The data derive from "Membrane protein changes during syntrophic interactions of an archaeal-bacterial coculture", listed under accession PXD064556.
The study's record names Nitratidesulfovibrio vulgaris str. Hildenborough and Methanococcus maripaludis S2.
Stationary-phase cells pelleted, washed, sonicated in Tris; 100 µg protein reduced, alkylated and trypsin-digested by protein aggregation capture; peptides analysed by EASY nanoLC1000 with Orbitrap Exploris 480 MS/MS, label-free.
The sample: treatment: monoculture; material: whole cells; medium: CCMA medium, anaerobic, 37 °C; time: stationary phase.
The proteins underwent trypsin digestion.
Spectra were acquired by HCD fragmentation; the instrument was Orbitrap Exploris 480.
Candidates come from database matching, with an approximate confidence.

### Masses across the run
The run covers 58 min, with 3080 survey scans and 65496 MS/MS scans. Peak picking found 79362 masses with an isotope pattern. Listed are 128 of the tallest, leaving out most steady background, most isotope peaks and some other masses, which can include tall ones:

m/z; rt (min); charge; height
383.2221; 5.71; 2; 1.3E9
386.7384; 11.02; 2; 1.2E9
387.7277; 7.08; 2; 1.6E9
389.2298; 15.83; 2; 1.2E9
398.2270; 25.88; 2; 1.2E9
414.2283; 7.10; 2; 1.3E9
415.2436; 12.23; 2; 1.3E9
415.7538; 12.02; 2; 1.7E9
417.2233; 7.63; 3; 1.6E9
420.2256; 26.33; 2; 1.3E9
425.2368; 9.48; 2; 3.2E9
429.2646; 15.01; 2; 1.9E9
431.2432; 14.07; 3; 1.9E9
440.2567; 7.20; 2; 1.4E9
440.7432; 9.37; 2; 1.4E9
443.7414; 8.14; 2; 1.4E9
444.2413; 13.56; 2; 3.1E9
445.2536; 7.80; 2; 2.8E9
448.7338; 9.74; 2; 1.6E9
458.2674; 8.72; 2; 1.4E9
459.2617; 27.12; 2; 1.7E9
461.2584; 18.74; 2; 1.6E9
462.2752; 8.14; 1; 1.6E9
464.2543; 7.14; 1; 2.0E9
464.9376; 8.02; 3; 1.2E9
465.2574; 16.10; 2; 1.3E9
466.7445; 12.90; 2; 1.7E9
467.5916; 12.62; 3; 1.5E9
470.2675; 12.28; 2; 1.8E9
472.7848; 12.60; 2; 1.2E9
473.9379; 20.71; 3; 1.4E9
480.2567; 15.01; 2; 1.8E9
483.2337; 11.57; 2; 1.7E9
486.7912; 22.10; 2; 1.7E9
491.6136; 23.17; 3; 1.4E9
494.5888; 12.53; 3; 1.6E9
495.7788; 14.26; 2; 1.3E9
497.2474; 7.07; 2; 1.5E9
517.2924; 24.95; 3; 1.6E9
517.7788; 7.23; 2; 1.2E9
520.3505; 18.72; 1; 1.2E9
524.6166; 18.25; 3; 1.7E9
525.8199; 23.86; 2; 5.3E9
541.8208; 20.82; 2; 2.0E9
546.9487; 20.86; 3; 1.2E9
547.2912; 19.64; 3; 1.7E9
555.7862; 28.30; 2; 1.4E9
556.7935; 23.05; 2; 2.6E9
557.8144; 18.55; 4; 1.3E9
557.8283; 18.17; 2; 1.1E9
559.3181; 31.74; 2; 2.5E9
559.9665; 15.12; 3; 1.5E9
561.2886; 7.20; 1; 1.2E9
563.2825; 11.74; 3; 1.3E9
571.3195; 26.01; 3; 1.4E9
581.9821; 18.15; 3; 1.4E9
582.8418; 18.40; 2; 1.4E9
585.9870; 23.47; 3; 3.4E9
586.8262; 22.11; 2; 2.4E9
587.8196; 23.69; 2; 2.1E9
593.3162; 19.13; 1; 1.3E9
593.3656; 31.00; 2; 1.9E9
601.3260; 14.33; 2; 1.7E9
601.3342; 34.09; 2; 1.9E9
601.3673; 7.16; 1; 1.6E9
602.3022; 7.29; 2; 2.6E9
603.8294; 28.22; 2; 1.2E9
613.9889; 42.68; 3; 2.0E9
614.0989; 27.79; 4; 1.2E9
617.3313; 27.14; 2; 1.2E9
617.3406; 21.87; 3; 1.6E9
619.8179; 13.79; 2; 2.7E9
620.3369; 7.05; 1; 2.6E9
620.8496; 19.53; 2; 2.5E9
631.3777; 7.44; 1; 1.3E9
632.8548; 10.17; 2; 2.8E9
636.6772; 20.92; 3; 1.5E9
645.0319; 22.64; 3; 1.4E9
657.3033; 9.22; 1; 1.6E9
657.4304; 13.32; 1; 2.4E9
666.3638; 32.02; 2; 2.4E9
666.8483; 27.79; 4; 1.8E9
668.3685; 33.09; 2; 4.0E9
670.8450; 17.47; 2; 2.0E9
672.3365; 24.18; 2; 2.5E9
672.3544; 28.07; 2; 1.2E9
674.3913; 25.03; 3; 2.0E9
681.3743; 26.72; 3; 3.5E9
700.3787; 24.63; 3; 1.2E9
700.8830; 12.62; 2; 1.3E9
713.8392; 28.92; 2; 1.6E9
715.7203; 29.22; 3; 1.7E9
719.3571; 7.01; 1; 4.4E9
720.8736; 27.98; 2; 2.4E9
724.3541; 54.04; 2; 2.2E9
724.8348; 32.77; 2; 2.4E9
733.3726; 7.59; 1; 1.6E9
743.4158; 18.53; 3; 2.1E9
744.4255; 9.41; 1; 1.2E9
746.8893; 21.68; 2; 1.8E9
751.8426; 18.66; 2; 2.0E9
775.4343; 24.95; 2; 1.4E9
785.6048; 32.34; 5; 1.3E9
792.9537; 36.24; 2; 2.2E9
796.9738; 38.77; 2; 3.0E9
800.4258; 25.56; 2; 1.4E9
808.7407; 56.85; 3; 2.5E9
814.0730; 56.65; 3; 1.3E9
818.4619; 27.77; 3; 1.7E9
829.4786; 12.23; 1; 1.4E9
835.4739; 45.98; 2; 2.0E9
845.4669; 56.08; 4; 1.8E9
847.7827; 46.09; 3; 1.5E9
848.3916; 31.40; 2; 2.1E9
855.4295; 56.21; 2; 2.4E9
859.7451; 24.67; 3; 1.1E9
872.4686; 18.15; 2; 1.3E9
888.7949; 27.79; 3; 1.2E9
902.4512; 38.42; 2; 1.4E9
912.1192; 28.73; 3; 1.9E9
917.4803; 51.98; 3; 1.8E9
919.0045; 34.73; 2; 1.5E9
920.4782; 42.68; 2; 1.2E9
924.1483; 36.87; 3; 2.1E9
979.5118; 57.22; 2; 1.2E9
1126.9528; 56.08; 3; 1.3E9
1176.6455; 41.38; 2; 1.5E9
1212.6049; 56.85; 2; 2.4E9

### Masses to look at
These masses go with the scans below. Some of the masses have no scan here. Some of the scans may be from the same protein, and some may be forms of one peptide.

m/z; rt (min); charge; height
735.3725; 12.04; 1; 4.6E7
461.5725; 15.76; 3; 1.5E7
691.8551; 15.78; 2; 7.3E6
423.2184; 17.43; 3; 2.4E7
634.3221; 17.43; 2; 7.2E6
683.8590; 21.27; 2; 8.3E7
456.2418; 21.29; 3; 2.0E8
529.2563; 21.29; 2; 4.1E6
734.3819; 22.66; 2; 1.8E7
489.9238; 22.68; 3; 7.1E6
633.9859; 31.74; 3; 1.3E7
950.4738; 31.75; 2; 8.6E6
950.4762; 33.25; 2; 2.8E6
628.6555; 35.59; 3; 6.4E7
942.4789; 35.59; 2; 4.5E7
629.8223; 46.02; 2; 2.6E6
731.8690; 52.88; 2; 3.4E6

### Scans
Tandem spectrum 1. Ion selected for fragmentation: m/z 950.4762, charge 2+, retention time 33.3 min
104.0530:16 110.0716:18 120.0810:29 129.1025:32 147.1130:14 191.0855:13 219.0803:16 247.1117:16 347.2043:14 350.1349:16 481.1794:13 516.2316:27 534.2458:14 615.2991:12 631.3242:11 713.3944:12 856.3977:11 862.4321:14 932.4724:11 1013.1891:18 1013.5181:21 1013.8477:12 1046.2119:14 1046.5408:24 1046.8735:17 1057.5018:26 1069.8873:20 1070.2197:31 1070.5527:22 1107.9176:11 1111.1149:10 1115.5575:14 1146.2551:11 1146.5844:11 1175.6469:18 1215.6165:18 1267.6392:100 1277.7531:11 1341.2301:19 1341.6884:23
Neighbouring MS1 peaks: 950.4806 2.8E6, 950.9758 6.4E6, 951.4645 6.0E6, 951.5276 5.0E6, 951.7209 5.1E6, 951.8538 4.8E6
Peaks accounted for: 1057.5018 -> y9, 1267.6392 -> y11 +PL, 247.1117 -> b2 +VM[Oxidation], 534.2458 -> b4 +WT, 516.2316 -> b4-H2O, 615.2991 -> b5-H2O, 104.0530 -> imm(M), 110.0716 -> imm(H), 120.0810 -> imm(F)
Sequences that fit:
1. VM[Oxidation]WTVPLPGQMGFHQR: 90%

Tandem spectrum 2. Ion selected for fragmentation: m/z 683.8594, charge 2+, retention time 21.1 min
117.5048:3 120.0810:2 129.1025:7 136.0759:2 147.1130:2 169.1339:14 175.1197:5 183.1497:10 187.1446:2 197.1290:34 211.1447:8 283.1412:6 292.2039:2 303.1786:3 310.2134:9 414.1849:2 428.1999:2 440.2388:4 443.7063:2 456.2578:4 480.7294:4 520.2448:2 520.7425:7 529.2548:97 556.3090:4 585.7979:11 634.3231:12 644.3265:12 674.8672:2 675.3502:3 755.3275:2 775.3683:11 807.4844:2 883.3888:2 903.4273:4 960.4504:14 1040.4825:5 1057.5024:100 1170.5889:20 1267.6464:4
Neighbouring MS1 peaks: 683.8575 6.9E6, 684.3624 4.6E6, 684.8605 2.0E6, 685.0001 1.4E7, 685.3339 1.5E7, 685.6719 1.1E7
Peaks accounted for: 175.1197 -> y1 +R, 303.1786 -> y2 +Q, 440.2388 -> y3 +H, 644.3265 -> y5 +GF, 775.3683 -> y6 +M, 903.4273 -> y7 +Q, 960.4504 -> y8 +G, 480.7294 -> y8++, 1057.5024 -> y9 +P, 529.2548 -> y9++, 1170.5889 -> y10 +L, 585.7979 -> y10++, 1267.6464 -> y11 +P, 634.3231 -> y11++, 197.1290 -> b2 +VP, 310.2134 -> b3 +L, 443.7063 -> y7-NH3++, 1040.4825 -> y9-NH3, 520.7425 -> y9-NH3++, 292.2039 -> b3-H2O, 169.1339 -> a2, 675.3502 -> p-NH3++, 183.1497 -> int. PL-CO, 211.1447 -> int. PL, 283.1412 -> int. PGQ, 414.1849 -> int. PGQM, 120.0810 -> imm(F)
Sequences that fit:
1. VPLPGQMGFHQR: 99%

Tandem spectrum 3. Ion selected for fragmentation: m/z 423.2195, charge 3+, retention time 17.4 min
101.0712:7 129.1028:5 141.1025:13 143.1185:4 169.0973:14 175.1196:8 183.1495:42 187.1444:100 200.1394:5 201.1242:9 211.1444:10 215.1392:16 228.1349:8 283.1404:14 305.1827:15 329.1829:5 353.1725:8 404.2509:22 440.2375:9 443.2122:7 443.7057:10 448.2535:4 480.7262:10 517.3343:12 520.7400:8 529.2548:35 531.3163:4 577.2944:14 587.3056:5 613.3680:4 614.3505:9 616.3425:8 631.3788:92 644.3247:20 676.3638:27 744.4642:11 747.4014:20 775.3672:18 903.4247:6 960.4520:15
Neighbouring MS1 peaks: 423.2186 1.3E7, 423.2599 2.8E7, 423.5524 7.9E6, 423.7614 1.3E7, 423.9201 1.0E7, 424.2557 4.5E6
Against scan 2, the neutral mass is about 99.07 Da lighter. Recurring here: scan 2's y1, y3, y5, y6, y7, y8, y8++ and y9++. Shifted by that mass: that scan's b3 to 211.1444 (b2 here).
Peaks accounted for: 175.1196 -> y1 +R, 440.2375 -> y3 +HQ, 587.3056 -> y4 +F, 644.3247 -> y5 +G, 775.3672 -> y6 +M, 903.4247 -> y7 +Q, 960.4520 -> y8 +G, 480.7262 -> y8++, 529.2548 -> y9++ +P, 353.1725 -> y9+++, 211.1444 -> b2 +PL, 443.7057 -> y7-NH3++, 520.7400 -> y9-NH3++, 183.1495 -> a2, 283.1404 -> int. PGQ, 101.0712 -> imm(Q)
Sequences that fit:
1. PLPGQMGFHQR: 99%

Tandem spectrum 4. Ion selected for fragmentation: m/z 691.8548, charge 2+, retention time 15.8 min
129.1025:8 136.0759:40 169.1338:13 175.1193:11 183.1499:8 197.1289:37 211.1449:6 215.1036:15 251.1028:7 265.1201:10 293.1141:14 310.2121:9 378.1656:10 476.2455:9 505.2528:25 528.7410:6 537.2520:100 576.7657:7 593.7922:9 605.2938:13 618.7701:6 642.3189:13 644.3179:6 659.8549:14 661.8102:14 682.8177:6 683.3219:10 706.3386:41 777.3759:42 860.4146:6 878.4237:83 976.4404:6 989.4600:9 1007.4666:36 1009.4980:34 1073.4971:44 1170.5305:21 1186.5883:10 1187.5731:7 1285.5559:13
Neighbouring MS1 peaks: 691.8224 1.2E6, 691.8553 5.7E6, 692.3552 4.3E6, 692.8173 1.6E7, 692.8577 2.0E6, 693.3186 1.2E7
Compared with scan 2, this peptide measures about 15.99 Da heavier. The peaks in common include scan 2's b2, b3 and y1. Shifted by that mass, divided by the ion's charge: that scan's y8 to 976.4404, y9 to 1073.4971, y9++ to 537.2520, y10 to 1186.5883, y10++ to 593.7922.
Peaks accounted for: 175.1193 -> y1 +R, 976.4404 -> y8, 1073.4971 -> y9 +P, 537.2520 -> y9++, 1186.5883 -> y10 +L, 593.7922 -> y10++, 642.3189 -> y11++ +P, 197.1289 -> b2 +VP, 310.2121 -> b3 +L, 1009.4980 -> y9-CH4SO, 505.2528 -> y9-CH4SO++, 528.7410 -> y9-NH3++, 169.1338 -> a2, 659.8549 -> p-CH4SO++
Sequences that fit:
1. VPLPGQM[Oxidation]GFHQR: 95%

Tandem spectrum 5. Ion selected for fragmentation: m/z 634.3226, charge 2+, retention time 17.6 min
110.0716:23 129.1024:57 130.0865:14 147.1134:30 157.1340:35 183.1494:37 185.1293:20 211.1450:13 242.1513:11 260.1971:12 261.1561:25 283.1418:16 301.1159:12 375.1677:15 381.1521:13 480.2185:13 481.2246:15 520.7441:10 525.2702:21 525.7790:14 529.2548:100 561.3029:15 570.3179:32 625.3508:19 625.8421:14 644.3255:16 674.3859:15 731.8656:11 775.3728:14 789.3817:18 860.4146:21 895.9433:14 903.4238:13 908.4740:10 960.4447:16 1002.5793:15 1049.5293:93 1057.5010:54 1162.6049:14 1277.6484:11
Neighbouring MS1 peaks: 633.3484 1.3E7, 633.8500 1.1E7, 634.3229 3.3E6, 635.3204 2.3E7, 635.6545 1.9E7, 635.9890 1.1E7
Same neutral mass as scan 3, at another charge and at about the same time. Recurring here: scan 3's b2, y5, y6, y7, y8 and y9++.
Peaks accounted for: 644.3255 -> y5, 775.3728 -> y6 +M, 903.4238 -> y7 +Q, 960.4447 -> y8 +G, 1057.5010 -> y9 +P, 529.2548 -> y9++, 211.1450 -> b2 +PL, 520.7441 -> y9-NH3++, 183.1494 -> a2, 283.1418 -> int. PGQ, 110.0716 -> imm(H)
Sequences that fit:
1. PLPGQMGFHQR: 99%

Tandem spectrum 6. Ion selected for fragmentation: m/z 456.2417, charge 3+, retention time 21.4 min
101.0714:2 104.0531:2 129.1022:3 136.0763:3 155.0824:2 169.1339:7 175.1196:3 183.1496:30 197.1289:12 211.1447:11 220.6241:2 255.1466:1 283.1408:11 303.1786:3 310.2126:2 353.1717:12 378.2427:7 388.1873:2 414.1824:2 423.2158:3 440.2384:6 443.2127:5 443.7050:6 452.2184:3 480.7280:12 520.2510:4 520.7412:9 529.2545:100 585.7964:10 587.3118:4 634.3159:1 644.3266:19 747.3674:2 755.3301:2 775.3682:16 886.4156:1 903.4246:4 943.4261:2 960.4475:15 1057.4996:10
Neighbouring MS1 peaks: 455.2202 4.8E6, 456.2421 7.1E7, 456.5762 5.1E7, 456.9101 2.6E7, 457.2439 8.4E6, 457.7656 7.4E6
Same neutral mass as scan 2, at another charge and at about the same time. Shared peaks include scan 2's y6, y7, y8, y8++, y9, y9++, y10++ and y11++.
Peaks accounted for: 175.1196 -> y1 +R, 303.1786 -> y2 +Q, 440.2384 -> y3 +H, 220.6241 -> y3++, 587.3118 -> y4 +F, 644.3266 -> y5 +G, 775.3682 -> y6 +M, 388.1873 -> y6++, 903.4246 -> y7 +Q, 452.2184 -> y7++, 960.4475 -> y8 +G, 480.7280 -> y8++, 1057.4996 -> y9 +P, 529.2545 -> y9++, 353.1717 -> y9+++, 585.7964 -> y10++ +L, 634.3159 -> y11++ +P, 197.1289 -> b2 +VP, 310.2126 -> b3 +L, 423.2158 -> y3-NH3, 443.7050 -> y7-NH3++, 943.4261 -> y8-NH3, 520.7412 -> y9-NH3++, 169.1339 -> a2, 155.0824 -> int. PG, 183.1496 -> int. PL-CO, 211.1447 -> int. PL, 283.1408 -> int. PGQ, 414.1824 -> int. PGQM, 101.0714 -> imm(Q), 104.0531 -> imm(M)
Sequences that fit:
1. VPLPGQMGFHQR: 99%

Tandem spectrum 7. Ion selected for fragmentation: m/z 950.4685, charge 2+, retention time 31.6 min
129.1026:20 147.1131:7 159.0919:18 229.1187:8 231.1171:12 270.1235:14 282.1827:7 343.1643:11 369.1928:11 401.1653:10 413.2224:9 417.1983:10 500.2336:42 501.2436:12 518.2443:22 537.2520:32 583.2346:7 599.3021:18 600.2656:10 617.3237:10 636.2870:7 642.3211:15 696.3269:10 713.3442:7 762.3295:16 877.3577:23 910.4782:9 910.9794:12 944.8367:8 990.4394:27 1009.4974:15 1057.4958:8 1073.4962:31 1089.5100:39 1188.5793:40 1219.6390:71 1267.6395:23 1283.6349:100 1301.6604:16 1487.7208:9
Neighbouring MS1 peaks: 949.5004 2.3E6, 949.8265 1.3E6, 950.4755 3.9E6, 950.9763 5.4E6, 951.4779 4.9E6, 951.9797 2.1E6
Compared with scan 4, this peptide measures about 517.23 Da heavier. Shared peaks include that scan's y9, y9++ and y11++.
Peaks accounted for: 1073.4962 -> y9, 537.2520 -> y9++, 1283.6349 -> y11 +PL, 642.3211 -> y11++, 231.1171 -> b2 +VM, 417.1983 -> b3 +W, 518.2443 -> b4 +T, 1009.4974 -> y9-CH4SO, 1219.6390 -> y11-CH4SO, 500.2336 -> b4-H2O, 599.3021 -> b5-H2O, 159.0919 -> imm(W)
Sequences that fit:
1. VMWTVPLPGQM[Oxidation]GFHQR: 90%

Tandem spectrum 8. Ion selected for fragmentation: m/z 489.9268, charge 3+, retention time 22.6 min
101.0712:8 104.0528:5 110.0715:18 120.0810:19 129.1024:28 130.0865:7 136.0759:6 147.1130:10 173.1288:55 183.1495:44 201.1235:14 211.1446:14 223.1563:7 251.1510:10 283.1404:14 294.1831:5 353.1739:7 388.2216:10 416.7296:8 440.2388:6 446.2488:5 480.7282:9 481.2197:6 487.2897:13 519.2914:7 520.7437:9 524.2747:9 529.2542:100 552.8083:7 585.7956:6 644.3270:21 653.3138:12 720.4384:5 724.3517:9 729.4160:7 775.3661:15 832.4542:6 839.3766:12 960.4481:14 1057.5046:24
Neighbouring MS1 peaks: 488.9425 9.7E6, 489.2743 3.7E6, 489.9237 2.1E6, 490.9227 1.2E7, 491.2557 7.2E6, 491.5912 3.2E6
Against scan 2, this peptide measures about 101.05 Da heavier. Shared peaks include scan 2's y3, y5, y6, y8, y8++, y9, y9++ and y10++.
Peaks accounted for: 440.2388 -> y3 +HQR, 644.3270 -> y5 +GF, 775.3661 -> y6 +M, 960.4481 -> y8 +GQ, 480.7282 -> y8++, 1057.5046 -> y9 +P, 529.2542 -> y9++, 585.7956 -> y10++ +L, 201.1235 -> b2 +TV, 520.7437 -> y9-NH3++, 173.1288 -> a2, 183.1495 -> int. PL-CO, 211.1446 -> int. PL, 283.1404 -> int. PGQ, 101.0712 -> imm(Q), 104.0528 -> imm(M), 110.0715 -> imm(H), 120.0810 -> imm(F)
Sequences that fit:
1. TVPLPGQMGFHQR: 99%

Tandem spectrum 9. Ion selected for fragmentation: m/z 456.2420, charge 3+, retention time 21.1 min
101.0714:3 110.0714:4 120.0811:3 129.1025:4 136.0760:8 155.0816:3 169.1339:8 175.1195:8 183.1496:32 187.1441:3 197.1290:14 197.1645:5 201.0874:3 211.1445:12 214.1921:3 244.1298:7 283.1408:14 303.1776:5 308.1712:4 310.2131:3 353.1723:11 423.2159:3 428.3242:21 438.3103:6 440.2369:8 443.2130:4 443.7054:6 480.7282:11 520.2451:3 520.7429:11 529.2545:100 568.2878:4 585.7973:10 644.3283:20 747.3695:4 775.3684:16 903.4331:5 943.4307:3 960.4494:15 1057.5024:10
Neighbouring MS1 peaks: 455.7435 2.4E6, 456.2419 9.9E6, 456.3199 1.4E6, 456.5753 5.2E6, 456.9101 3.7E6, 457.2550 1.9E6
The same neutral mass as scan 2, at another charge and at about the same time. Shared peaks include that scan's y5, y6, y7, y8, y8++, y9, y9++ and y10++.
Peaks accounted for: 175.1195 -> y1 +R, 303.1776 -> y2 +Q, 440.2369 -> y3 +H, 644.3283 -> y5 +GF, 775.3684 -> y6 +M, 903.4331 -> y7 +Q, 960.4494 -> y8 +G, 480.7282 -> y8++, 1057.5024 -> y9 +P, 529.2545 -> y9++, 353.1723 -> y9+++, 585.7973 -> y10++ +L, 423.2159 -> y11+++ +P, 197.1290 -> b2 +VP, 310.2131 -> b3 +L, 443.7054 -> y7-NH3++, 943.4307 -> y8-NH3, 520.7429 -> y9-NH3++, 169.1339 -> a2, 155.0816 -> int. PG, 183.1496 -> int. PL-CO, 211.1445 -> int. PL, 283.1408 -> int. PGQ, 101.0714 -> imm(Q), 110.0714 -> imm(H), 120.0811 -> imm(F)
Sequences that fit:
1. VPLPGQMGFHQR: 99%

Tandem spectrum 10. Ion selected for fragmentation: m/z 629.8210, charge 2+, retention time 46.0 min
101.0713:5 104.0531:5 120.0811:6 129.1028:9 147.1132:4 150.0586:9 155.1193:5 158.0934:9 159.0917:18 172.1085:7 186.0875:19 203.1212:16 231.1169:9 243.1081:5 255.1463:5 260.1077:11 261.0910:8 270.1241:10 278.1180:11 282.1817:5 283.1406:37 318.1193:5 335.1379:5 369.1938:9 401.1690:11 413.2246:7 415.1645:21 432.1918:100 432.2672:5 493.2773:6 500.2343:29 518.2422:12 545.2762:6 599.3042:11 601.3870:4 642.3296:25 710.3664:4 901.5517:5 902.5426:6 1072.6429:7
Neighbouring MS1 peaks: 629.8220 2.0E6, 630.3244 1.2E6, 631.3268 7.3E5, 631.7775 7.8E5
Against scan 7, this peptide measures about 641.29 Da lighter. Recurring here: scan 7's b2 and b4. Moved by the same mass: that scan's y9 to 432.1918 (y4 here), y11 to 642.3296 (y6 here).
Peaks accounted for: 150.0586 -> y1 +M, 278.1180 -> y2 +Q, 335.1379 -> y3 +G, 432.1918 -> y4 +P, 545.2762 -> y5 +L, 642.3296 -> y6 +P, 231.1169 -> b2 +VM, 518.2422 -> b4 +WT, 260.1077 -> y2-H2O, 261.0910 -> y2-NH3, 415.1645 -> y4-NH3, 500.2343 -> b4-H2O, 599.3042 -> b5-H2O, 203.1212 -> a2, 158.0934 -> int. GQ-CO, 186.0875 -> int. GQ, 283.1406 -> int. PGQ, 493.2773 -> int. PLPGQ, 101.0713 -> imm(Q), 104.0531 -> imm(M), 159.0917 -> imm(W)
Sequences that fit:
1. VMWTVPLPGQM: 99%

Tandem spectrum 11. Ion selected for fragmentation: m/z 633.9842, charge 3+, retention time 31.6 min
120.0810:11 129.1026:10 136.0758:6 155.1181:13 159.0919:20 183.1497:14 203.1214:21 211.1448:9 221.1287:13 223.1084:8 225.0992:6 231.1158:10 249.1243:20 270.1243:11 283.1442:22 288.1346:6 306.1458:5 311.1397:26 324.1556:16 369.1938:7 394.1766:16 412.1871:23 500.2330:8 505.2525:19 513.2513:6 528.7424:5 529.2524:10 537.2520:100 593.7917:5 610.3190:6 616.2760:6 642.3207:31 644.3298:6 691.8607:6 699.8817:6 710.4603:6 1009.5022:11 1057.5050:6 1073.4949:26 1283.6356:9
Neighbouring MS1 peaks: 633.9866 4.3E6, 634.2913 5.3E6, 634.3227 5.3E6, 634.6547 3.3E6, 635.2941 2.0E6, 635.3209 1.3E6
The same neutral mass as scan 7, at another charge and at about the same time. Shared peaks include scan 7's b2, y9, y9++, y11 and y11++.
Peaks accounted for: 644.3298 -> y5, 1073.4949 -> y9, 537.2520 -> y9++, 593.7917 -> y10++ +L, 1283.6356 -> y11 +P, 642.3207 -> y11++, 691.8607 -> y12++ +V, 231.1158 -> b2 +VM, 1009.5022 -> y9-CH4SO, 505.2525 -> y9-CH4SO++, 528.7424 -> y9-NH3++, 610.3190 -> y11-CH4SO++, 500.2330 -> b4-H2O, 203.1214 -> a2, 183.1497 -> int. PL-CO, 211.1448 -> int. PL, 270.1243 -> int. WT-H2O, 288.1346 -> int. WT, 120.0810 -> imm(F), 159.0919 -> imm(W)
Sequences that fit:
1. VMWTVPLPGQM[Oxidation]GFHQR: 90%

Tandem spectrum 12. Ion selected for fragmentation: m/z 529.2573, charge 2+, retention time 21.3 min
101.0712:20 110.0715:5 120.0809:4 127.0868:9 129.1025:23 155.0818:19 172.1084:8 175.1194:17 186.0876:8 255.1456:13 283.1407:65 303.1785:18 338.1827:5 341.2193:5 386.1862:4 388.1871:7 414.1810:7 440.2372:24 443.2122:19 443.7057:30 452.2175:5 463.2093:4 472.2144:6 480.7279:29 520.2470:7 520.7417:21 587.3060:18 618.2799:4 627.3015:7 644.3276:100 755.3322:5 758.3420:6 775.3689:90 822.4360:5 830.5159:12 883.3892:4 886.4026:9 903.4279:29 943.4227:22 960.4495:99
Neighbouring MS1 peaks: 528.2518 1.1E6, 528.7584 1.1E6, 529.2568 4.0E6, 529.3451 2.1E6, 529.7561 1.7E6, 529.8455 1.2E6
Compared with scan 5, this peptide measures about 210.13 Da lighter. Recurring here: scan 5's y5, y6, y7 and y8.
Peaks accounted for: 175.1194 -> y1 +R, 303.1785 -> y2 +Q, 440.2372 -> y3 +H, 587.3060 -> y4 +F, 644.3276 -> y5 +G, 775.3689 -> y6 +M, 388.1871 -> y6++, 903.4279 -> y7 +Q, 452.2175 -> y7++, 960.4495 -> y8 +G, 480.7279 -> y8++, 155.0818 -> b2 +PG, 283.1407 -> b3 +Q, 414.1810 -> b4 +M, 755.3322 -> b7 +GFH, 883.3892 -> b8 +Q, 627.3015 -> y5-NH3, 758.3420 -> y6-NH3, 886.4026 -> y7-NH3, 443.7057 -> y7-NH3++, 943.4227 -> y8-NH3, 472.2144 -> y8-NH3++, 127.0868 -> a2, 255.1456 -> a3, 386.1862 -> a4, 520.2470 -> p-H2O++, 520.7417 -> p-NH3++, 186.0876 -> int. GQ, 101.0712 -> imm(Q), 110.0715 -> imm(H), 120.0809 -> imm(F)
Sequences that fit:
1. PGQMGFHQR: 99%

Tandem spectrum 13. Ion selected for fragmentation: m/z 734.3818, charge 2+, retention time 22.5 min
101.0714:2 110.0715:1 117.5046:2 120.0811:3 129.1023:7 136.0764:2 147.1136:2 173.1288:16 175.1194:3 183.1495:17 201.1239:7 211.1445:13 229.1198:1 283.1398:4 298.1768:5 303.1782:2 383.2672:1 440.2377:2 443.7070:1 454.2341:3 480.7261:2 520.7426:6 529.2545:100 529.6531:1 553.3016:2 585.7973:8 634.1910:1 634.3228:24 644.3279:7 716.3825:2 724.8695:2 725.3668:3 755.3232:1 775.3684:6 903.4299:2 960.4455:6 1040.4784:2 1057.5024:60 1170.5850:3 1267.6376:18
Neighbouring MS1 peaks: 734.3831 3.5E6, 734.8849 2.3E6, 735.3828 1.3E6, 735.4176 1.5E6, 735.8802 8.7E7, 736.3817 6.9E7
The same neutral mass as scan 8, at another charge and at about the same time. Shared peaks include that scan's y3, y5, y6, y8, y8++, y9, y9++ and y10++.
Peaks accounted for: 175.1194 -> y1 +R, 303.1782 -> y2 +Q, 440.2377 -> y3 +H, 644.3279 -> y5 +GF, 775.3684 -> y6 +M, 903.4299 -> y7 +Q, 960.4455 -> y8 +G, 480.7261 -> y8++, 1057.5024 -> y9 +P, 529.2545 -> y9++, 1170.5850 -> y10 +L, 585.7973 -> y10++, 1267.6376 -> y11 +P, 634.3228 -> y11++, 201.1239 -> b2 +TV, 298.1768 -> b3 +P, 443.7070 -> y7-NH3++, 1040.4784 -> y9-NH3, 520.7426 -> y9-NH3++, 173.1288 -> a2, 183.1495 -> int. PL-CO, 211.1445 -> int. PL, 283.1398 -> int. PGQ, 101.0714 -> imm(Q), 110.0715 -> imm(H), 120.0811 -> imm(F)
Sequences that fit:
1. TVPLPGQMGFHQR: 99%

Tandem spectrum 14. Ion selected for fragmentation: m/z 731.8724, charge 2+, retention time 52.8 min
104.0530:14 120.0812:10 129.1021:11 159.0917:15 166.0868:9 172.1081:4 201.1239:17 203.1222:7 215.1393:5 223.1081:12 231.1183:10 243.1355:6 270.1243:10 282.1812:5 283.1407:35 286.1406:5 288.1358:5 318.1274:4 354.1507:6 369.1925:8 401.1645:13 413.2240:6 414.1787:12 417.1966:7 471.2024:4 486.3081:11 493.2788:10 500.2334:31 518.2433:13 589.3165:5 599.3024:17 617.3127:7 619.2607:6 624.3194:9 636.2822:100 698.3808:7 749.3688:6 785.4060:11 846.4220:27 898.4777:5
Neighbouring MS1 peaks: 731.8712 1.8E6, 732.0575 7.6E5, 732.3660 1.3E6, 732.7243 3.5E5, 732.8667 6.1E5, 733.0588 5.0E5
Relative to scan 10, the neutral mass is about 204.10 Da heavier. Shared peaks include scan 10's b2 and b4. Moved by the same mass: scan 10's y4 to 636.2822 (y6 here), y5 to 749.3688 (y7 here), y6 to 846.4220 (y8 here).
Peaks accounted for: 166.0868 -> y1 +F, 223.1081 -> y2 +G, 354.1507 -> y3 +M, 636.2822 -> y6 +PGQ, 749.3688 -> y7 +L, 846.4220 -> y8 +P, 231.1183 -> b2 +VM, 417.1966 -> b3 +W, 518.2433 -> b4 +T, 617.3127 -> b5 +V, 619.2607 -> y6-NH3, 500.2334 -> b4-H2O, 599.3024 -> b5-H2O, 203.1222 -> a2, 589.3165 -> a5, 201.1239 -> int. TV, 270.1243 -> int. WT-H2O, 283.1407 -> int. PGQ, 288.1358 -> int. WT, 318.1274 -> int. MW, 414.1787 -> int. PGQM, 471.2024 -> int. PGQMG, 493.2788 -> int. PLPGQ, 624.3194 -> int. PLPGQM, 104.0530 -> imm(M), 120.0812 -> imm(F), 159.0917 -> imm(W)
Sequences that fit:
1. VMWTVPLPGQMGF: 99%

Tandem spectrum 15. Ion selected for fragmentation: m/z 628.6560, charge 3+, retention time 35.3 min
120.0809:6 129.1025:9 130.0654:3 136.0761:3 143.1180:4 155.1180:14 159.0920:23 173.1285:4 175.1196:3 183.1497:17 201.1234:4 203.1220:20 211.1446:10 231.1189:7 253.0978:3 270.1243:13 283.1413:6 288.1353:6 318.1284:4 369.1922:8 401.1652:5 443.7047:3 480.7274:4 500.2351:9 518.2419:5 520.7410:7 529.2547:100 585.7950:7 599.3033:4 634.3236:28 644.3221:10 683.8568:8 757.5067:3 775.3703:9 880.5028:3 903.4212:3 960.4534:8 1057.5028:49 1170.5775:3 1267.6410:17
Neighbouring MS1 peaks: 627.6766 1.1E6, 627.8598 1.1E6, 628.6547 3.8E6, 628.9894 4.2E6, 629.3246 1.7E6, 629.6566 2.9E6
Relative to scan 7, the neutral mass is about 15.98 Da lighter. Recurring here: that scan's b2 and b4. Shifted by that mass, divided by the ion's charge: that scan's y9 to 1057.5028, y9++ to 529.2547, y11 to 1267.6410, y11++ to 634.3236.
Peaks accounted for: 175.1196 -> y1 +R, 644.3221 -> y5, 775.3703 -> y6 +M, 903.4212 -> y7 +Q, 960.4534 -> y8 +G, 480.7274 -> y8++, 1057.5028 -> y9 +P, 529.2547 -> y9++, 1170.5775 -> y10 +L, 585.7950 -> y10++, 1267.6410 -> y11 +P, 634.3236 -> y11++, 683.8568 -> y12++ +V, 231.1189 -> b2 +VM, 518.2419 -> b4 +WT, 443.7047 -> y7-NH3++, 520.7410 -> y9-NH3++, 500.2351 -> b4-H2O, 599.3033 -> b5-H2O, 203.1220 -> a2, 173.1285 -> int. TV-CO, 183.1497 -> int. PL-CO, 201.1234 -> int. TV, 211.1446 -> int. PL, 270.1243 -> int. WT-H2O, 283.1413 -> int. PGQ, 288.1353 -> int. WT, 318.1284 -> int. MW, 120.0809 -> imm(F), 159.0920 -> imm(W)
Sequences that fit:
1. VMWTVPLPGQMGFHQR: 99%

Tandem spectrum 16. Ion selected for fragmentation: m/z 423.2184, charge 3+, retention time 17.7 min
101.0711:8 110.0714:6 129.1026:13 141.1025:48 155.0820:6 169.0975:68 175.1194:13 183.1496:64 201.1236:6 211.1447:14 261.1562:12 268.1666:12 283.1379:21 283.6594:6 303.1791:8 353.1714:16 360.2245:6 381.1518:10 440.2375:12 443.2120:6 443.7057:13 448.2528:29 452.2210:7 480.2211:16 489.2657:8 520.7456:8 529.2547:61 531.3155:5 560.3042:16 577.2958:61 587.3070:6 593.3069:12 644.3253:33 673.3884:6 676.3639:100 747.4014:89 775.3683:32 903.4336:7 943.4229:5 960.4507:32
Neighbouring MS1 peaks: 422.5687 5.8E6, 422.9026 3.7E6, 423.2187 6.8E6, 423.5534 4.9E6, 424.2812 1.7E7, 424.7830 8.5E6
The same neutral mass as scan 5, in a different charge state and at about the same time. Shared peaks include that scan's b2, y5, y6, y7, y8 and y9++.
Peaks accounted for: 175.1194 -> y1 +R, 303.1791 -> y2 +Q, 440.2375 -> y3 +H, 587.3070 -> y4 +F, 644.3253 -> y5 +G, 775.3683 -> y6 +M, 903.4336 -> y7 +Q, 452.2210 -> y7++, 960.4507 -> y8 +G, 529.2547 -> y9++ +P, 353.1714 -> y9+++, 211.1447 -> b2 +PL, 443.7057 -> y7-NH3++, 943.4229 -> y8-NH3, 520.7456 -> y9-NH3++, 183.1496 -> a2, 268.1666 -> int. LPG, 101.0711 -> imm(Q), 110.0714 -> imm(H)
Sequences that fit:
1. PLPGQMGFHQR: 99%

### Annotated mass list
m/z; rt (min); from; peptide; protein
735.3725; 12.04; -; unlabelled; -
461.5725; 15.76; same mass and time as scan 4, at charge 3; VPLPGQM[Oxidation]GFHQR; rpl3
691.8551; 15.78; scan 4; VPLPGQM[Oxidation]GFHQR; rpl3
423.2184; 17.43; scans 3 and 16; PLPGQMGFHQR; rpl3
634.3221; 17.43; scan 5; PLPGQMGFHQR; rpl3
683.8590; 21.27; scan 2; VPLPGQMGFHQR; rpl3
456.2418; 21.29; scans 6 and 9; VPLPGQMGFHQR; rpl3
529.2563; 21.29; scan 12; PGQMGFHQR; rpl3
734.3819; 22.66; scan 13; TVPLPGQMGFHQR; rpl3
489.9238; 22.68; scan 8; TVPLPGQMGFHQR; rpl3
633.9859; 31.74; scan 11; VMWTVPLPGQM[Oxidation]GFHQR; rpl3
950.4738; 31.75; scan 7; VMWTVPLPGQM[Oxidation]GFHQR; rpl3
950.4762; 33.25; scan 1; VM[Oxidation]WTVPLPGQMGFHQR; rpl3
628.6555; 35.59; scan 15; VMWTVPLPGQMGFHQR; rpl3
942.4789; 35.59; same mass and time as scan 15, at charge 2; VMWTVPLPGQMGFHQR; rpl3
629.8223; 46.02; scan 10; VMWTVPLPGQM; rpl3
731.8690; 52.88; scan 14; VMWTVPLPGQMGF; rpl3

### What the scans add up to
- Scans 1, 2, 3, 4, 5, 6, 7, 8, 9, 10, 11, 12, 13, 14, 15 and 16: 7 peptides of Large ribosomal subunit protein uL3 (rpl3, Q6LX10). These scans cover residues 242-257 of its 334 residues.